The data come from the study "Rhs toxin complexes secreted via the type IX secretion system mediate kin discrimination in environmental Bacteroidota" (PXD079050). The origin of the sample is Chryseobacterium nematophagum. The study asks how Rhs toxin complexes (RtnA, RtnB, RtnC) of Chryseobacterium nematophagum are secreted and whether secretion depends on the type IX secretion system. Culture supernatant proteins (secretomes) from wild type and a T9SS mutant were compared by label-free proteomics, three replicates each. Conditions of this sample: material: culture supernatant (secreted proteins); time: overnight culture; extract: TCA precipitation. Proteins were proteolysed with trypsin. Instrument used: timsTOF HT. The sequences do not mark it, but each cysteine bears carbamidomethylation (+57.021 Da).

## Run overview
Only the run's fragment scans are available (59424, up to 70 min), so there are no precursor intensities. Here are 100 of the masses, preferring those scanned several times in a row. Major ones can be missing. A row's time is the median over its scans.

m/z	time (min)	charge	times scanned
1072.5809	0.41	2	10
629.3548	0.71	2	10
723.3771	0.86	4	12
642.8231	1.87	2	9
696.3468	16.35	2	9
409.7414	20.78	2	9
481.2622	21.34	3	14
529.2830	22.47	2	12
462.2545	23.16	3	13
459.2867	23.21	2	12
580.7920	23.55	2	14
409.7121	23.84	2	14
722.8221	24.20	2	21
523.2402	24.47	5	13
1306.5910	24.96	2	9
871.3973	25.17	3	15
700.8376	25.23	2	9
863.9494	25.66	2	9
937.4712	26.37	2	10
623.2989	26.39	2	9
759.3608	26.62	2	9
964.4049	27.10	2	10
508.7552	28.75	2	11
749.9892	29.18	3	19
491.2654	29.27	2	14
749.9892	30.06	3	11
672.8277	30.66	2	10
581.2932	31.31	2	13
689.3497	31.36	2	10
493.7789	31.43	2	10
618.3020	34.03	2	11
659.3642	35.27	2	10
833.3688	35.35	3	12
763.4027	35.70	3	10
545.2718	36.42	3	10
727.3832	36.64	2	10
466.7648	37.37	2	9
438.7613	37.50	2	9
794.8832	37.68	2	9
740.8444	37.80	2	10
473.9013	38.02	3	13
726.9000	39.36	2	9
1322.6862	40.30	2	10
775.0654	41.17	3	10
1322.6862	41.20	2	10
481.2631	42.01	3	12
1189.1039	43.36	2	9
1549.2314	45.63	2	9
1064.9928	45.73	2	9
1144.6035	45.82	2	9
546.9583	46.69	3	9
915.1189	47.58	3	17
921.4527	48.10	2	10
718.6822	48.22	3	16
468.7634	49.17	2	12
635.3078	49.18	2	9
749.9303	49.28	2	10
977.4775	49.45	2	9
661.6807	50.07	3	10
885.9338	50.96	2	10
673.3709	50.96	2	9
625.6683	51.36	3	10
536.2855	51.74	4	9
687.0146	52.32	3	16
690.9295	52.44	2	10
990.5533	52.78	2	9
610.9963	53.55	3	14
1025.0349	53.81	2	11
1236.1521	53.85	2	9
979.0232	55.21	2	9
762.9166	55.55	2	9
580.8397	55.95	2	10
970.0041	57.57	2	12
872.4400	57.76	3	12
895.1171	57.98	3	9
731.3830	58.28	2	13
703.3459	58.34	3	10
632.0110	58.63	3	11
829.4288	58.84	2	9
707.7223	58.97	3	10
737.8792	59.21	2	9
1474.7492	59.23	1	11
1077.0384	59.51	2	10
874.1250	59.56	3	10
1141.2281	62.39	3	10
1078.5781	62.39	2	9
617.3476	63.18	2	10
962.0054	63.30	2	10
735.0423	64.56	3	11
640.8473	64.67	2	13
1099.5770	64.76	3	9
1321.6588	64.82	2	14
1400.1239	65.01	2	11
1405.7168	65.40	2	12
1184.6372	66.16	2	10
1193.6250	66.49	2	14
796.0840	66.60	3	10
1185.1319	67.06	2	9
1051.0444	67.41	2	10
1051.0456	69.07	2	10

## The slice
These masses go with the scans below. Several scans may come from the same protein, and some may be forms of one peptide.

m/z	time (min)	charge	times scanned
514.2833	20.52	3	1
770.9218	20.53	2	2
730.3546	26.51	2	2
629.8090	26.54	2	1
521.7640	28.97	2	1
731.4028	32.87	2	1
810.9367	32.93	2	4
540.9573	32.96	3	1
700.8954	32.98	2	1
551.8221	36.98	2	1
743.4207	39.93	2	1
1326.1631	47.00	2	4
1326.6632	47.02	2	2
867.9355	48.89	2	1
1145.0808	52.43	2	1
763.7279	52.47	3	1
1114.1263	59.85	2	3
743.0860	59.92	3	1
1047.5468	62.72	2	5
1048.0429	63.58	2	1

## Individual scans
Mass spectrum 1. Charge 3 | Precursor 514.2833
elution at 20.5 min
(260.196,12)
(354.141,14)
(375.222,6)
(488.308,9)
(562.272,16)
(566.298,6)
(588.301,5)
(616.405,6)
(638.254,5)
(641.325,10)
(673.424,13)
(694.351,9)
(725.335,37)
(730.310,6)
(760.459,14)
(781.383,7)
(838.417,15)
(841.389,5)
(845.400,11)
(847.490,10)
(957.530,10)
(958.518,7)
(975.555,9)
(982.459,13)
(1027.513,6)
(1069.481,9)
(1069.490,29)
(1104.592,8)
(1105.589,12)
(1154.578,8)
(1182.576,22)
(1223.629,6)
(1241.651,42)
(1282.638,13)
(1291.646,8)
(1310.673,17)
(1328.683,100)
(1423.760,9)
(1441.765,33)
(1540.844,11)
Match: VISHEQSSGKLDLK
Confidence in the match: 99%
Competing matches: -
Source protein: Electron transfer flavoprotein subunit alpha/FixB family protein (D1632_11845, A0A3M7L8H5)
Peaks accounted for: [(260.196, "y2"), (354.141, "int. SHE"), (375.222, "y3"), (488.308, "y4"), (566.298, "b5"), (616.405, "y5"), (641.325, "b12^2+"), (673.424, "y6"), (694.351, "b6"), (760.459, "y7"), (781.383, "b7"), (847.490, "y8"), (957.530, "y9-H2O"), (958.518, "y9-NH3"), (975.555, "y9"), (1104.592, "y10"), (1223.629, "y11-H2O"), (1241.651, "y11"), (1310.673, "y12-H2O"), (1328.683, "y12"), (1423.760, "y13-H2O"), (1441.765, "y13"), (1540.844, "prec")]

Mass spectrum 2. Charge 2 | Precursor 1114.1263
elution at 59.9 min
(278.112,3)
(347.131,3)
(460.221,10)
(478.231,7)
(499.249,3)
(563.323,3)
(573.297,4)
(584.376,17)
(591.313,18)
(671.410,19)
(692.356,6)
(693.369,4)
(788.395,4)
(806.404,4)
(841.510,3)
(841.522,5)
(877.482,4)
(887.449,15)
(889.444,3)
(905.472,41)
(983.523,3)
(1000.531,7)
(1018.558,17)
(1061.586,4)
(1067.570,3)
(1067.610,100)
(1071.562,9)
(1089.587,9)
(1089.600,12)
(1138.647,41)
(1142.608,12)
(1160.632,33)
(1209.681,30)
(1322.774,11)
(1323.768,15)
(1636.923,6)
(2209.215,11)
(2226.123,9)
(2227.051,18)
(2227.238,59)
Match: NYSLITNVLAAPEGISPLQVK
Confidence in the match: 99%
Competing matches: -
Source protein: Electron transfer flavoprotein subunit alpha/FixB family protein (D1632_11845, A0A3M7L8H5)
Peaks accounted for: [(278.112, "b2"), (347.131, "b3-H2O"), (460.221, "b4-H2O"), (478.231, "b4"), (563.323, "a5"), (573.297, "b5-H2O"), (584.376, "y5"), (591.313, "b5"), (671.410, "y6"), (692.356, "b6"), (788.395, "b7-H2O"), (806.404, "b7"), (841.510, "y8"), (877.482, "a8"), (905.472, "b8"), (1018.558, "b9"), (1067.610, "y10"), (1089.600, "b10"), (1138.647, "y11"), (1142.608, "b11-H2O"), (1160.632, "b11"), (1209.681, "y12"), (1322.774, "y13"), (1323.768, "y13 isotope"), (1636.923, "y16"), (2227.238, "prec")]

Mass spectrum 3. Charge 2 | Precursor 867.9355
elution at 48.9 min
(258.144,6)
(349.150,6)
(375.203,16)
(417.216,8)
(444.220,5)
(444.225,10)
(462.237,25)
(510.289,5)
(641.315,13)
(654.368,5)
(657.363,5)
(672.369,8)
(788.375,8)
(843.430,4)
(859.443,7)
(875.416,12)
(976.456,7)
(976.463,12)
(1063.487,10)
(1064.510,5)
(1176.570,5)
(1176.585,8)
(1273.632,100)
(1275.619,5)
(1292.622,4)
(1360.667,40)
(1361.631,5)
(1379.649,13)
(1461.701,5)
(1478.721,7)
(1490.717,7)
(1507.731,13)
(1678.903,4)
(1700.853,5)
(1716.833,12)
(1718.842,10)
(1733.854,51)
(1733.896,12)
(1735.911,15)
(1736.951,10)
Match: LNFSPLSTSFYTETK
Confidence in the match: 99%
Competing matches: -
Source protein: Uncharacterized protein (D1632_04415, A0A3M7LDY3)
Peaks accounted for: [(349.150, "int. NFS"), (375.203, "b3"), (444.225, "b4-H2O"), (462.237, "b4"), (641.315, "y5"), (654.368, "b6-H2O"), (672.369, "b6"), (788.375, "y6"), (843.430, "b8-NH3"), (875.416, "y7"), (976.463, "y8"), (1063.487, "y9"), (1176.585, "y10"), (1273.632, "y11"), (1360.667, "y12"), (1490.717, "y13-NH3"), (1507.731, "y13")]

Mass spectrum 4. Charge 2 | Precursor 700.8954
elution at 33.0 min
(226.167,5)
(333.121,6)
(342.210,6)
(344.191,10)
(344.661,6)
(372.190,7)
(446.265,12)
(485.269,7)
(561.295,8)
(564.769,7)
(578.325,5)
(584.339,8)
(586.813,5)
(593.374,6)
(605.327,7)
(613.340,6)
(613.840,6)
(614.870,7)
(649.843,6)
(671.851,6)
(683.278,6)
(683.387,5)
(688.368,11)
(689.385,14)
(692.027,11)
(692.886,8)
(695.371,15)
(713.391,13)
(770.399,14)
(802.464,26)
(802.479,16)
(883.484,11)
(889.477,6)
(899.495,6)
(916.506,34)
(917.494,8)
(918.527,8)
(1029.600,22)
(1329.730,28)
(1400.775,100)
Match: ASNVINIKDEGLK
Confidence in the match: 99%
Competing matches: -
Source protein: Electron transfer flavoprotein subunit alpha/FixB family protein (D1632_11845, A0A3M7L8H5)
Peaks accounted for: [(344.191, "a4"), (372.190, "b4"), (446.265, "y4"), (485.269, "b5"), (561.295, "y5"), (613.340, "y11-NH3^2+"), (613.840, "y11-NH3^2+ isotope"), (689.385, "y6"), (695.371, "b7-NH3"), (802.464, "y7"), (899.495, "y8-NH3"), (916.506, "y8"), (1029.600, "y9"), (1329.730, "y12"), (1400.775, "prec")]

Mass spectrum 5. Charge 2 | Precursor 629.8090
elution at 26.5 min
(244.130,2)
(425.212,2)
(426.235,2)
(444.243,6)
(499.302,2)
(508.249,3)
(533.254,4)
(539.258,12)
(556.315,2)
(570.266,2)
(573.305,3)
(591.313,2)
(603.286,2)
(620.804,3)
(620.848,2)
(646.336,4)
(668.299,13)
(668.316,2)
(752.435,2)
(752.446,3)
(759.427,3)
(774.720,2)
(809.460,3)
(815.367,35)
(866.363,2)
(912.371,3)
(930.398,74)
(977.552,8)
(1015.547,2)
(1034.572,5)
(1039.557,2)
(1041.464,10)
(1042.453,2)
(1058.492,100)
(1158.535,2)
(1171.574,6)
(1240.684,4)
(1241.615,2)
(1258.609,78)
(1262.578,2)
Match: SIKDFENSYR
Confidence in the match: 99%
Competing matches: -
Source protein: Uncharacterized protein (D1632_04415, A0A3M7LDY3)
Peaks accounted for: [(244.130, "int. KD"), (425.212, "y3"), (426.235, "b4-H2O"), (444.243, "b4"), (539.258, "y4"), (573.305, "b5-H2O"), (591.313, "b5"), (620.804, "prec-H2O^2+"), (668.299, "y5"), (815.367, "y6"), (930.398, "y7"), (1041.464, "y8-NH3"), (1058.492, "y8"), (1171.574, "y9"), (1258.609, "prec")]

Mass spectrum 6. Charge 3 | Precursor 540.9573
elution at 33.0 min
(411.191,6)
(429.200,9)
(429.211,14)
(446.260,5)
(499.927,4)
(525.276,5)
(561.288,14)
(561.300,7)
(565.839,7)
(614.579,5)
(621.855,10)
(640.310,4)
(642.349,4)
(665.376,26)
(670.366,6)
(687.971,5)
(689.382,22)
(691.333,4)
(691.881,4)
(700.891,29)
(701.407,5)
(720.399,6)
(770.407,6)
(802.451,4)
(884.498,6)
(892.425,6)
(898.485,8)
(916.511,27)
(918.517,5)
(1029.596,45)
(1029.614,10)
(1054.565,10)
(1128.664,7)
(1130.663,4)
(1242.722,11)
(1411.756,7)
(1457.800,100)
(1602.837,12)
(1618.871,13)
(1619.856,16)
Compared with scan 4, the neutral mass is about 220.07 Da heavier. The peaks in common include scan 4's y4, y5, y6, y8 and y9.
Match: YGASNVINIKDEGLK
Confidence in the match: 99%
Competing matches: -
Source protein: Electron transfer flavoprotein subunit alpha/FixB family protein (D1632_11845, A0A3M7L8H5)
Peaks accounted for: [(446.260, "y4"), (561.288, "y5"), (621.855, "y11^2+"), (665.376, "y12^2+"), (689.382, "y6"), (691.881, "y13-H2O^2+"), (700.891, "y13^2+"), (720.399, "y14-H2O^2+"), (916.511, "y8"), (1029.596, "y9"), (1128.664, "y10"), (1457.800, "y14")]

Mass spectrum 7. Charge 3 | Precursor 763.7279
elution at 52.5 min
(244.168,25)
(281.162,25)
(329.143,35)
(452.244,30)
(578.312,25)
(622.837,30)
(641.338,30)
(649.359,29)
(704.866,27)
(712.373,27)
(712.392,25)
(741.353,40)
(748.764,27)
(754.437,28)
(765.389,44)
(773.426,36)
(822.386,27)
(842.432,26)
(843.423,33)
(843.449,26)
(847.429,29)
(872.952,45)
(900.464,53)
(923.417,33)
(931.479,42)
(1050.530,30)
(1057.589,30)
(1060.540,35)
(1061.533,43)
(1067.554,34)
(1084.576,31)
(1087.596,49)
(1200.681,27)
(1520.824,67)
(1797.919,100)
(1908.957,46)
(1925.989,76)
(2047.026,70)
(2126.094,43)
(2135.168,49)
Match: YSLQNYLYAIEASNIAGKDR
Confidence in the match: 90%
Competing matches: -
Source protein: Uncharacterized protein (D1632_04415, A0A3M7LDY3)
Peaks accounted for: [(578.312, "y11-H2O^2+"), (622.837, "y12^2+"), (773.426, "y7"), (842.432, "y15^2+"), (843.423, "y8-NH3"), (931.479, "y9"), (1060.540, "y10"), (1520.824, "y14"), (1797.919, "y16"), (1908.957, "y17-NH3"), (1925.989, "y17"), (2126.094, "y19")]

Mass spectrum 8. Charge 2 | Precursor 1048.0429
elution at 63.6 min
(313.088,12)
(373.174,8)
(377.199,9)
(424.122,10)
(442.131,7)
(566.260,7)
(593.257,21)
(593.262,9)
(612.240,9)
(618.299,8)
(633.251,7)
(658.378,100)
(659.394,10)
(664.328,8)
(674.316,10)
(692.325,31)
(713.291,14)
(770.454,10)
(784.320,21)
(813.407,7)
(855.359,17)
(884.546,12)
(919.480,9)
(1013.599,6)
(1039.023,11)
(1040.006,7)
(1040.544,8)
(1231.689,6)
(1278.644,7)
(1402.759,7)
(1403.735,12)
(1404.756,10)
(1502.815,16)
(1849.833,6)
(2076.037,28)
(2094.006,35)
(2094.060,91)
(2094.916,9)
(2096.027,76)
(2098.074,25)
Match: SADYGVVGDAFQ(deam)IIPALTEK
Confidence in the match: 90%
Competing matches: -
Source protein: Electron transfer flavoprotein subunit alpha/FixB family protein (D1632_11845, A0A3M7L8H5)
Peaks accounted for: [(377.199, "y3"), (593.257, "b6"), (658.378, "y6"), (664.328, "a7"), (674.316, "b7-H2O"), (692.325, "b7"), (884.546, "y8"), (1013.599, "y9"), (1039.023, "prec-H2O^2+"), (1231.689, "y11"), (1403.735, "y13"), (1502.815, "y14")]

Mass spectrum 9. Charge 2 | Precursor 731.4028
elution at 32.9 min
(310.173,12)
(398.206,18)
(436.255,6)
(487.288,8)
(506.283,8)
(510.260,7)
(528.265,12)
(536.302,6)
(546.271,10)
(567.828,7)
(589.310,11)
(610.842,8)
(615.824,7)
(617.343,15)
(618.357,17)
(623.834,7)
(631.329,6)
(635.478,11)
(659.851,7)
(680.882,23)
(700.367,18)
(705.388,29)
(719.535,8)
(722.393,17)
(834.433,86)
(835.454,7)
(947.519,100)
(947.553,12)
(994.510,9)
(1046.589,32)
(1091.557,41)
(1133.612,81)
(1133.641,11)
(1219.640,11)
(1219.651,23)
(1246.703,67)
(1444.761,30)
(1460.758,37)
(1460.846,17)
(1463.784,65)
Match: TNISVIESSIKRN(deam)
Confidence in the match: 95%
Competing matches: -
Source protein: Uncharacterized protein (D1632_04415, A0A3M7LDY3)
Peaks accounted for: [(398.206, "b4-H2O"), (618.357, "y5"), (680.882, "y12^2+"), (705.388, "y6"), (722.393, "prec-H2O^2+"), (834.433, "y7"), (947.519, "y8"), (1046.589, "y9"), (1133.612, "y10"), (1246.703, "y11")]

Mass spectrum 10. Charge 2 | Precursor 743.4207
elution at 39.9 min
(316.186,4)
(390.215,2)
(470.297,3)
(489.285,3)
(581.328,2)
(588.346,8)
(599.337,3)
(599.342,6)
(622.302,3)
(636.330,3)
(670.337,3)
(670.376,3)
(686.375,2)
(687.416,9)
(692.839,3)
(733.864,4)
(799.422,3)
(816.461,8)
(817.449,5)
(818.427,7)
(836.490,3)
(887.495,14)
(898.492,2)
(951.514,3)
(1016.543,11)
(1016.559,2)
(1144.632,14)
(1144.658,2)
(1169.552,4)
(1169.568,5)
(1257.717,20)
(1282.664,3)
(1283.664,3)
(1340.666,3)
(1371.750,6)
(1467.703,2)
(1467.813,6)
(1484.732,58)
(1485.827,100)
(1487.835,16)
Match: LDLKEAEVVVSAGR
Confidence in the match: 99%
Competing matches: -
Source protein: Electron transfer flavoprotein subunit alpha/FixB family protein (D1632_11845, A0A3M7L8H5)
Peaks accounted for: [(390.215, "y4"), (470.297, "b4"), (489.285, "y5"), (581.328, "b5-H2O"), (588.346, "y6"), (599.342, "b5"), (670.376, "b6"), (687.416, "y7"), (799.422, "b7"), (816.461, "y8"), (887.495, "y9"), (898.492, "b8"), (1016.543, "y10"), (1144.632, "y11"), (1257.717, "y12"), (1485.827, "prec")]

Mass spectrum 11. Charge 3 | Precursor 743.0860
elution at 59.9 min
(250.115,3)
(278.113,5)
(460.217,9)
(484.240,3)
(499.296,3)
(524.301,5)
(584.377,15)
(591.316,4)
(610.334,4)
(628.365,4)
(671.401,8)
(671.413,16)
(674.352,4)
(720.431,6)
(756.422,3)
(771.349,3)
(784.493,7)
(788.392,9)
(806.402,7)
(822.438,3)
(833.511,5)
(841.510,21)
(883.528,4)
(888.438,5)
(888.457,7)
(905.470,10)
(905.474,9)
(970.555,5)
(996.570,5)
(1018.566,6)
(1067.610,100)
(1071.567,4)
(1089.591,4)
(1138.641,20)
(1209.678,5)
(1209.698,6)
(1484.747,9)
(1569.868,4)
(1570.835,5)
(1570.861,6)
The same neutral mass as scan 2, at another charge and at about the same time. The peaks in common include that scan's b9, b10, y5, y6, y8, y10, y11 and y12.
Match: NYSLITNVLAAPEGISPLQVK
Confidence in the match: 99%
Competing matches: -
Source protein: Electron transfer flavoprotein subunit alpha/FixB family protein (D1632_11845, A0A3M7L8H5)
Peaks accounted for: [(250.115, "a2"), (278.113, "b2"), (460.217, "b4-H2O"), (484.240, "int. PEGIS"), (584.377, "y5"), (591.316, "b5"), (671.413, "y6"), (674.352, "b6-H2O"), (784.493, "y7"), (788.392, "b7-H2O"), (806.402, "b7"), (841.510, "y8"), (888.438, "b8-NH3"), (905.474, "b8"), (970.555, "y9"), (1018.566, "b9"), (1067.610, "y10"), (1089.591, "b10"), (1138.641, "y11"), (1209.678, "y12")]

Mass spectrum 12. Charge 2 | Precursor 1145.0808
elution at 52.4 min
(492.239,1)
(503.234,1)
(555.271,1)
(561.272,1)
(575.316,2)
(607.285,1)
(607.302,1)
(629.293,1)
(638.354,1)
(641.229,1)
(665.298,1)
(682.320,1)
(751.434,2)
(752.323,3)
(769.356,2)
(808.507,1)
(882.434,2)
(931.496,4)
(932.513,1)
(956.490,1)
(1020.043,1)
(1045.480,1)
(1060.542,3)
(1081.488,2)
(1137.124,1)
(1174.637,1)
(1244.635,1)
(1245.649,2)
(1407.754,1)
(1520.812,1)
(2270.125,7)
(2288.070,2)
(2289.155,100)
Same neutral mass as scan 7, in a different charge state and at about the same time. Shared peaks include scan 7's y9, y10 and y14.
Match: YSLQNYLYAIEASNIAGKDR
Confidence in the match: 90%
Competing matches: -
Source protein: Uncharacterized protein (D1632_04415, A0A3M7LDY3)
Peaks accounted for: [(492.239, "b4"), (752.323, "b6-NH3"), (769.356, "b6"), (882.434, "b7"), (931.496, "y9"), (1020.043, "y18^2+"), (1045.480, "b8"), (1060.542, "y10"), (1244.635, "y12"), (1520.812, "y14"), (2289.155, "prec")]

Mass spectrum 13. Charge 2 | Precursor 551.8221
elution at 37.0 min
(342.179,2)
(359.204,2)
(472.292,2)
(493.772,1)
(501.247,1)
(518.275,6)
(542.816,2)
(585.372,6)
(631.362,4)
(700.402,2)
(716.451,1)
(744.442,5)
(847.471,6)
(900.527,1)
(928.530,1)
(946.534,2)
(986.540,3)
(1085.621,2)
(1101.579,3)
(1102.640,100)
Match: no reliable match

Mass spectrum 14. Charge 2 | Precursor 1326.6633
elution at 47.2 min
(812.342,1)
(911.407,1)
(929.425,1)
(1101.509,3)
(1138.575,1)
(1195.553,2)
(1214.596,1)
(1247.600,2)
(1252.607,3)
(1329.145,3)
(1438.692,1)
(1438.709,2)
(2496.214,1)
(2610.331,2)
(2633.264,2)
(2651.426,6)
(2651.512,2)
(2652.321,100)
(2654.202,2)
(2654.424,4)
Match: AVADQ(deam)AGDTVTAISVNPTDSSDLLYK
Confidence in the match: 50%
Competing matches: -
Source protein: Electron transfer flavoprotein subunit alpha/FixB family protein (D1632_11845, A0A3M7L8H5), if the peptide is right
Peaks accounted for: [(812.342, "b9-H2O"), (911.407, "b10-H2O"), (929.425, "b10"), (1101.509, "b12"), (1138.575, "y10"), (1214.596, "b13"), (1252.607, "y11"), (1438.709, "y13")]

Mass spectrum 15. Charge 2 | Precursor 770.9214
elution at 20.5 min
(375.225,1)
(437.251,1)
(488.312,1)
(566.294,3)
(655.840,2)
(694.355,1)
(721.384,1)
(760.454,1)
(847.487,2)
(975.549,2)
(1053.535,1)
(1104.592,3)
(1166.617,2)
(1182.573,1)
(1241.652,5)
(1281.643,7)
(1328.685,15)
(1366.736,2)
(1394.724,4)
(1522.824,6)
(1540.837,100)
The same neutral mass as scan 1, in a different charge state and at about the same time. The peaks in common include scan 1's y3, y4, y7, y8, y9, y10, y11 and y12.
Match: VISHEQSSGKLDLK
Confidence in the match: 99%
Competing matches: -
Source protein: Electron transfer flavoprotein subunit alpha/FixB family protein (D1632_11845, A0A3M7L8H5)
Peaks accounted for: [(375.225, "y3"), (437.251, "b4"), (488.312, "y4"), (566.294, "b5"), (655.840, "y12-H2O^2+"), (694.355, "b6"), (721.384, "y13^2+"), (760.454, "y7"), (847.487, "y8"), (975.549, "y9"), (1053.535, "b10"), (1104.592, "y10"), (1166.617, "b11"), (1241.652, "y11"), (1281.643, "b12"), (1328.685, "y12"), (1366.736, "a13"), (1394.724, "b13"), (1540.837, "prec")]

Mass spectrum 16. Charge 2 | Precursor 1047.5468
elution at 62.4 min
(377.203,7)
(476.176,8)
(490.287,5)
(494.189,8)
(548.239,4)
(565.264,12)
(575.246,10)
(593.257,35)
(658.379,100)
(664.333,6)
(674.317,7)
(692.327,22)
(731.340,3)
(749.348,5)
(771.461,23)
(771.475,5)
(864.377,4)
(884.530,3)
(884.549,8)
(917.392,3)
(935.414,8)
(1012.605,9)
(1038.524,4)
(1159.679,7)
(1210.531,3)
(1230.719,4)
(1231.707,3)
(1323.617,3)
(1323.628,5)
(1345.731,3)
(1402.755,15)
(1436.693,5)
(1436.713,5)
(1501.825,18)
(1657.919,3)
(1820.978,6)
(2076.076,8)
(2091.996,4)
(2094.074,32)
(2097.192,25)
Compared with scan 8, the neutral mass is about 0.99 Da lighter. The peaks in common include scan 8's b6, b7, y3, y6 and y8. Shifted by that mass: that scan's y9 to 1012.605, y11 to 1230.719, y13 to 1402.755, y14 to 1501.825.
Match: SADYGVVGDAFQIIPALTEK
Confidence in the match: 99%
Competing matches: -
Source protein: Electron transfer flavoprotein subunit alpha/FixB family protein (D1632_11845, A0A3M7L8H5)
Peaks accounted for: [(377.203, "y3"), (476.176, "b5-H2O"), (490.287, "y4"), (494.189, "b5"), (565.264, "a6"), (575.246, "b6-H2O"), (593.257, "b6"), (658.379, "y6"), (664.333, "a7"), (674.317, "b7-H2O"), (692.327, "b7"), (731.340, "b8-H2O"), (749.348, "b8"), (771.461, "y7"), (864.377, "b9"), (884.549, "y8"), (917.392, "b10-H2O"), (935.414, "b10"), (1012.605, "y9"), (1038.524, "prec-H2O^2+"), (1159.679, "y10"), (1210.531, "b12"), (1230.719, "y11"), (1323.617, "b13"), (1345.731, "y12"), (1402.755, "y13"), (1436.713, "b14"), (1501.825, "y14"), (1657.919, "y16"), (1820.978, "y17"), (2094.074, "prec")]

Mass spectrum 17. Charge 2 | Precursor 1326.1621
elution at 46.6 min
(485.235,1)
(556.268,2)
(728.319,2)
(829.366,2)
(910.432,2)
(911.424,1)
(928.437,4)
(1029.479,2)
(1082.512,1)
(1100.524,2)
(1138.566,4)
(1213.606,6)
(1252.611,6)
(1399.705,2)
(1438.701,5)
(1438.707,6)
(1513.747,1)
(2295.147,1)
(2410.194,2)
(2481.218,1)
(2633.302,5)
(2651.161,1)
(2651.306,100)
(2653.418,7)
Match: AVADQAGDTVTAISVNPTDSSDLLYK
Confidence in the match: 99%
Competing matches: -
Source protein: Electron transfer flavoprotein subunit alpha/FixB family protein (D1632_11845, A0A3M7L8H5)
Peaks accounted for: [(485.235, "b5"), (556.268, "b6"), (728.319, "b8"), (829.366, "b9"), (910.432, "b10-H2O"), (911.424, "b10-NH3"), (928.437, "b10"), (1029.479, "b11"), (1082.512, "b12-H2O"), (1100.524, "b12"), (1138.566, "y10"), (1213.606, "b13"), (1252.611, "y11"), (1399.705, "b15"), (1438.707, "y13"), (1513.747, "b16"), (2295.147, "y22"), (2410.194, "y23"), (2481.218, "y24"), (2651.306, "prec")]

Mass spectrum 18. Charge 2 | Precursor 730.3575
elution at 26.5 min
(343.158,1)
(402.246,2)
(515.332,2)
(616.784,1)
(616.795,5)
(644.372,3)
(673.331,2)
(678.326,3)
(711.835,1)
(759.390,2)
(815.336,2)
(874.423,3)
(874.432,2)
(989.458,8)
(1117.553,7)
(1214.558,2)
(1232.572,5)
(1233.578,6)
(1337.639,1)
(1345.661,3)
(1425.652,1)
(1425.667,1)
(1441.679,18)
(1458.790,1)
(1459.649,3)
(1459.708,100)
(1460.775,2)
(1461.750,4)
Match: NLDKDDDEILNR
Confidence in the match: 99%
Competing matches: -
Source protein: Uncharacterized protein (D1632_04415, A0A3M7LDY3)
Peaks accounted for: [(343.158, "b3"), (402.246, "y3"), (515.332, "y4"), (616.795, "y10^2+"), (644.372, "y5"), (673.331, "y11^2+"), (759.390, "y6"), (874.423, "y7"), (989.458, "y8"), (1117.553, "y9"), (1214.558, "y10-H2O"), (1232.572, "y10"), (1233.578, "y10 isotope"), (1345.661, "y11"), (1459.708, "prec")]

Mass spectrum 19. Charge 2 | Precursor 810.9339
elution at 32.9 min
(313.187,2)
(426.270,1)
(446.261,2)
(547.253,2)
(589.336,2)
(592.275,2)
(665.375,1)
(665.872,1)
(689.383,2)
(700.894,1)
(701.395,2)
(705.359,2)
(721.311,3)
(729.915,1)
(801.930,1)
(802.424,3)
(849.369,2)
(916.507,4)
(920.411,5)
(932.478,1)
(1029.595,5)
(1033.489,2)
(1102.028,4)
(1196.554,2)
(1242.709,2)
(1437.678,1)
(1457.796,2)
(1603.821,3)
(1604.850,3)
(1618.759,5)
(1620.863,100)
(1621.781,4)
The same neutral mass as scan 6, at another charge and at about the same time. The peaks in common include scan 6's y4, y6, y8, y9, y12^2+, y13^2+ and y14.
Match: YGASNVINIKDEGLK
Confidence in the match: 99%
Competing matches: -
Source protein: Electron transfer flavoprotein subunit alpha/FixB family protein (D1632_11845, A0A3M7L8H5)
Peaks accounted for: [(446.261, "y4"), (592.275, "b6"), (665.375, "y12^2+"), (665.872, "y12^2+ isotope"), (689.383, "y6"), (700.894, "y13^2+"), (701.395, "y13^2+ isotope"), (705.359, "b7"), (801.930, "prec-H2O^2+"), (802.424, "prec-NH3^2+"), (916.507, "y8"), (932.478, "b9"), (1029.595, "y9"), (1242.709, "y11"), (1457.796, "y14"), (1620.863, "prec")]
Likely also present: LAQIYIAQGDSSEAR/2 at m/z 811.41, with b3 313.187, b4 426.270, b5 589.336, y7 721.311, y8 849.369, y9 920.411, y10 1033.489, y11 1196.554

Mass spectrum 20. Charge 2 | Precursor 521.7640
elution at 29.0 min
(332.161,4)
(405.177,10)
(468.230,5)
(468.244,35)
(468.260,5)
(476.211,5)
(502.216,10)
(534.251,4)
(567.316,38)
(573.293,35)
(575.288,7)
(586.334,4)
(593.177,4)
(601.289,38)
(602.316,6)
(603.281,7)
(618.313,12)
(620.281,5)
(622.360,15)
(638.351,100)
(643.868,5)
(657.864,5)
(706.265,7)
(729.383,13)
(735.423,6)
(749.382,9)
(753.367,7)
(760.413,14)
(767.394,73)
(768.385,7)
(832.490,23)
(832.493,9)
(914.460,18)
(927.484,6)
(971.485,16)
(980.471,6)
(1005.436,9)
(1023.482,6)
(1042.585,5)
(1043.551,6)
Match: AGFEAVSYAK
Confidence in the match: 99%
Competing matches: -
Source protein: Electron transfer flavoprotein subunit alpha/FixB family protein (D1632_11845, A0A3M7L8H5)
Peaks accounted for: [(405.177, "b4"), (468.244, "y4"), (476.211, "b5"), (567.316, "y5"), (575.288, "b6"), (638.351, "y6"), (749.382, "y7-H2O"), (767.394, "y7"), (914.460, "y8"), (971.485, "y9")]

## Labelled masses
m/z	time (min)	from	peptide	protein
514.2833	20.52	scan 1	VISHEQSSGKLDLK	Electron transfer flavoprotein subunit alpha/FixB family protein (A0A3M7L8H5)
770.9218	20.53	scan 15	VISHEQSSGKLDLK	Electron transfer flavoprotein subunit alpha/FixB family protein (A0A3M7L8H5)
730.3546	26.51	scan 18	NLDKDDDEILNR	Uncharacterized protein (A0A3M7LDY3)
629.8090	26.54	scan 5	SIKDFENSYR	Uncharacterized protein (A0A3M7LDY3)
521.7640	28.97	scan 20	AGFEAVSYAK	Electron transfer flavoprotein subunit alpha/FixB family protein (A0A3M7L8H5)
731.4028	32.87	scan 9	TNISVIESSIKRN(deam)	Uncharacterized protein (A0A3M7LDY3)
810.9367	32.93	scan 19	YGASNVINIKDEGLK	Electron transfer flavoprotein subunit alpha/FixB family protein (A0A3M7L8H5)
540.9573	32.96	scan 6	YGASNVINIKDEGLK	Electron transfer flavoprotein subunit alpha/FixB family protein (A0A3M7L8H5)
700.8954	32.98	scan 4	ASNVINIKDEGLK	Electron transfer flavoprotein subunit alpha/FixB family protein (A0A3M7L8H5)
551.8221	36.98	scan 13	unlabelled	-
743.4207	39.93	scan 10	LDLKEAEVVVSAGR	Electron transfer flavoprotein subunit alpha/FixB family protein (A0A3M7L8H5)
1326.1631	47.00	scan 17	AVADQAGDTVTAISVNPTDSSDLLYK	Electron transfer flavoprotein subunit alpha/FixB family protein (A0A3M7L8H5)
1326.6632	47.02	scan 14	AVADQ(deam)AGDTVTAISVNPTDSSDLLYK (uncertain)	Electron transfer flavoprotein subunit alpha/FixB family protein (A0A3M7L8H5), if the peptide is right
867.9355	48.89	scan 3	LNFSPLSTSFYTETK	Uncharacterized protein (A0A3M7LDY3)
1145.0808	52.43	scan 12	YSLQNYLYAIEASNIAGKDR	Uncharacterized protein (A0A3M7LDY3)
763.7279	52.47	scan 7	YSLQNYLYAIEASNIAGKDR	Uncharacterized protein (A0A3M7LDY3)
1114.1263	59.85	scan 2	NYSLITNVLAAPEGISPLQVK	Electron transfer flavoprotein subunit alpha/FixB family protein (A0A3M7L8H5)
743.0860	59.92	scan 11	NYSLITNVLAAPEGISPLQVK	Electron transfer flavoprotein subunit alpha/FixB family protein (A0A3M7L8H5)
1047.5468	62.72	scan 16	SADYGVVGDAFQIIPALTEK	Electron transfer flavoprotein subunit alpha/FixB family protein (A0A3M7L8H5)
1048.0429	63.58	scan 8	SADYGVVGDAFQ(deam)IIPALTEK	Electron transfer flavoprotein subunit alpha/FixB family protein (A0A3M7L8H5)

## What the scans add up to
- Scans 1, 2, 4, 6, 8, 10, 11, 15, 16, 17, 19 and 20: 8 peptides of Electron transfer flavoprotein subunit alpha/FixB family protein (D1632_11845, A0A3M7L8H5). These scans cover residues 17-67, 107-127, 180-203 and 290-309 of its 315 residues. Scan 14 may belong here too.
- Scans 3, 5, 7, 9, 12 and 18: 5 peptides of Uncharacterized protein (D1632_04415, A0A3M7LDY3). These scans cover residues 22-36, 85-114, 122-133 and 140-152 of its 152 residues.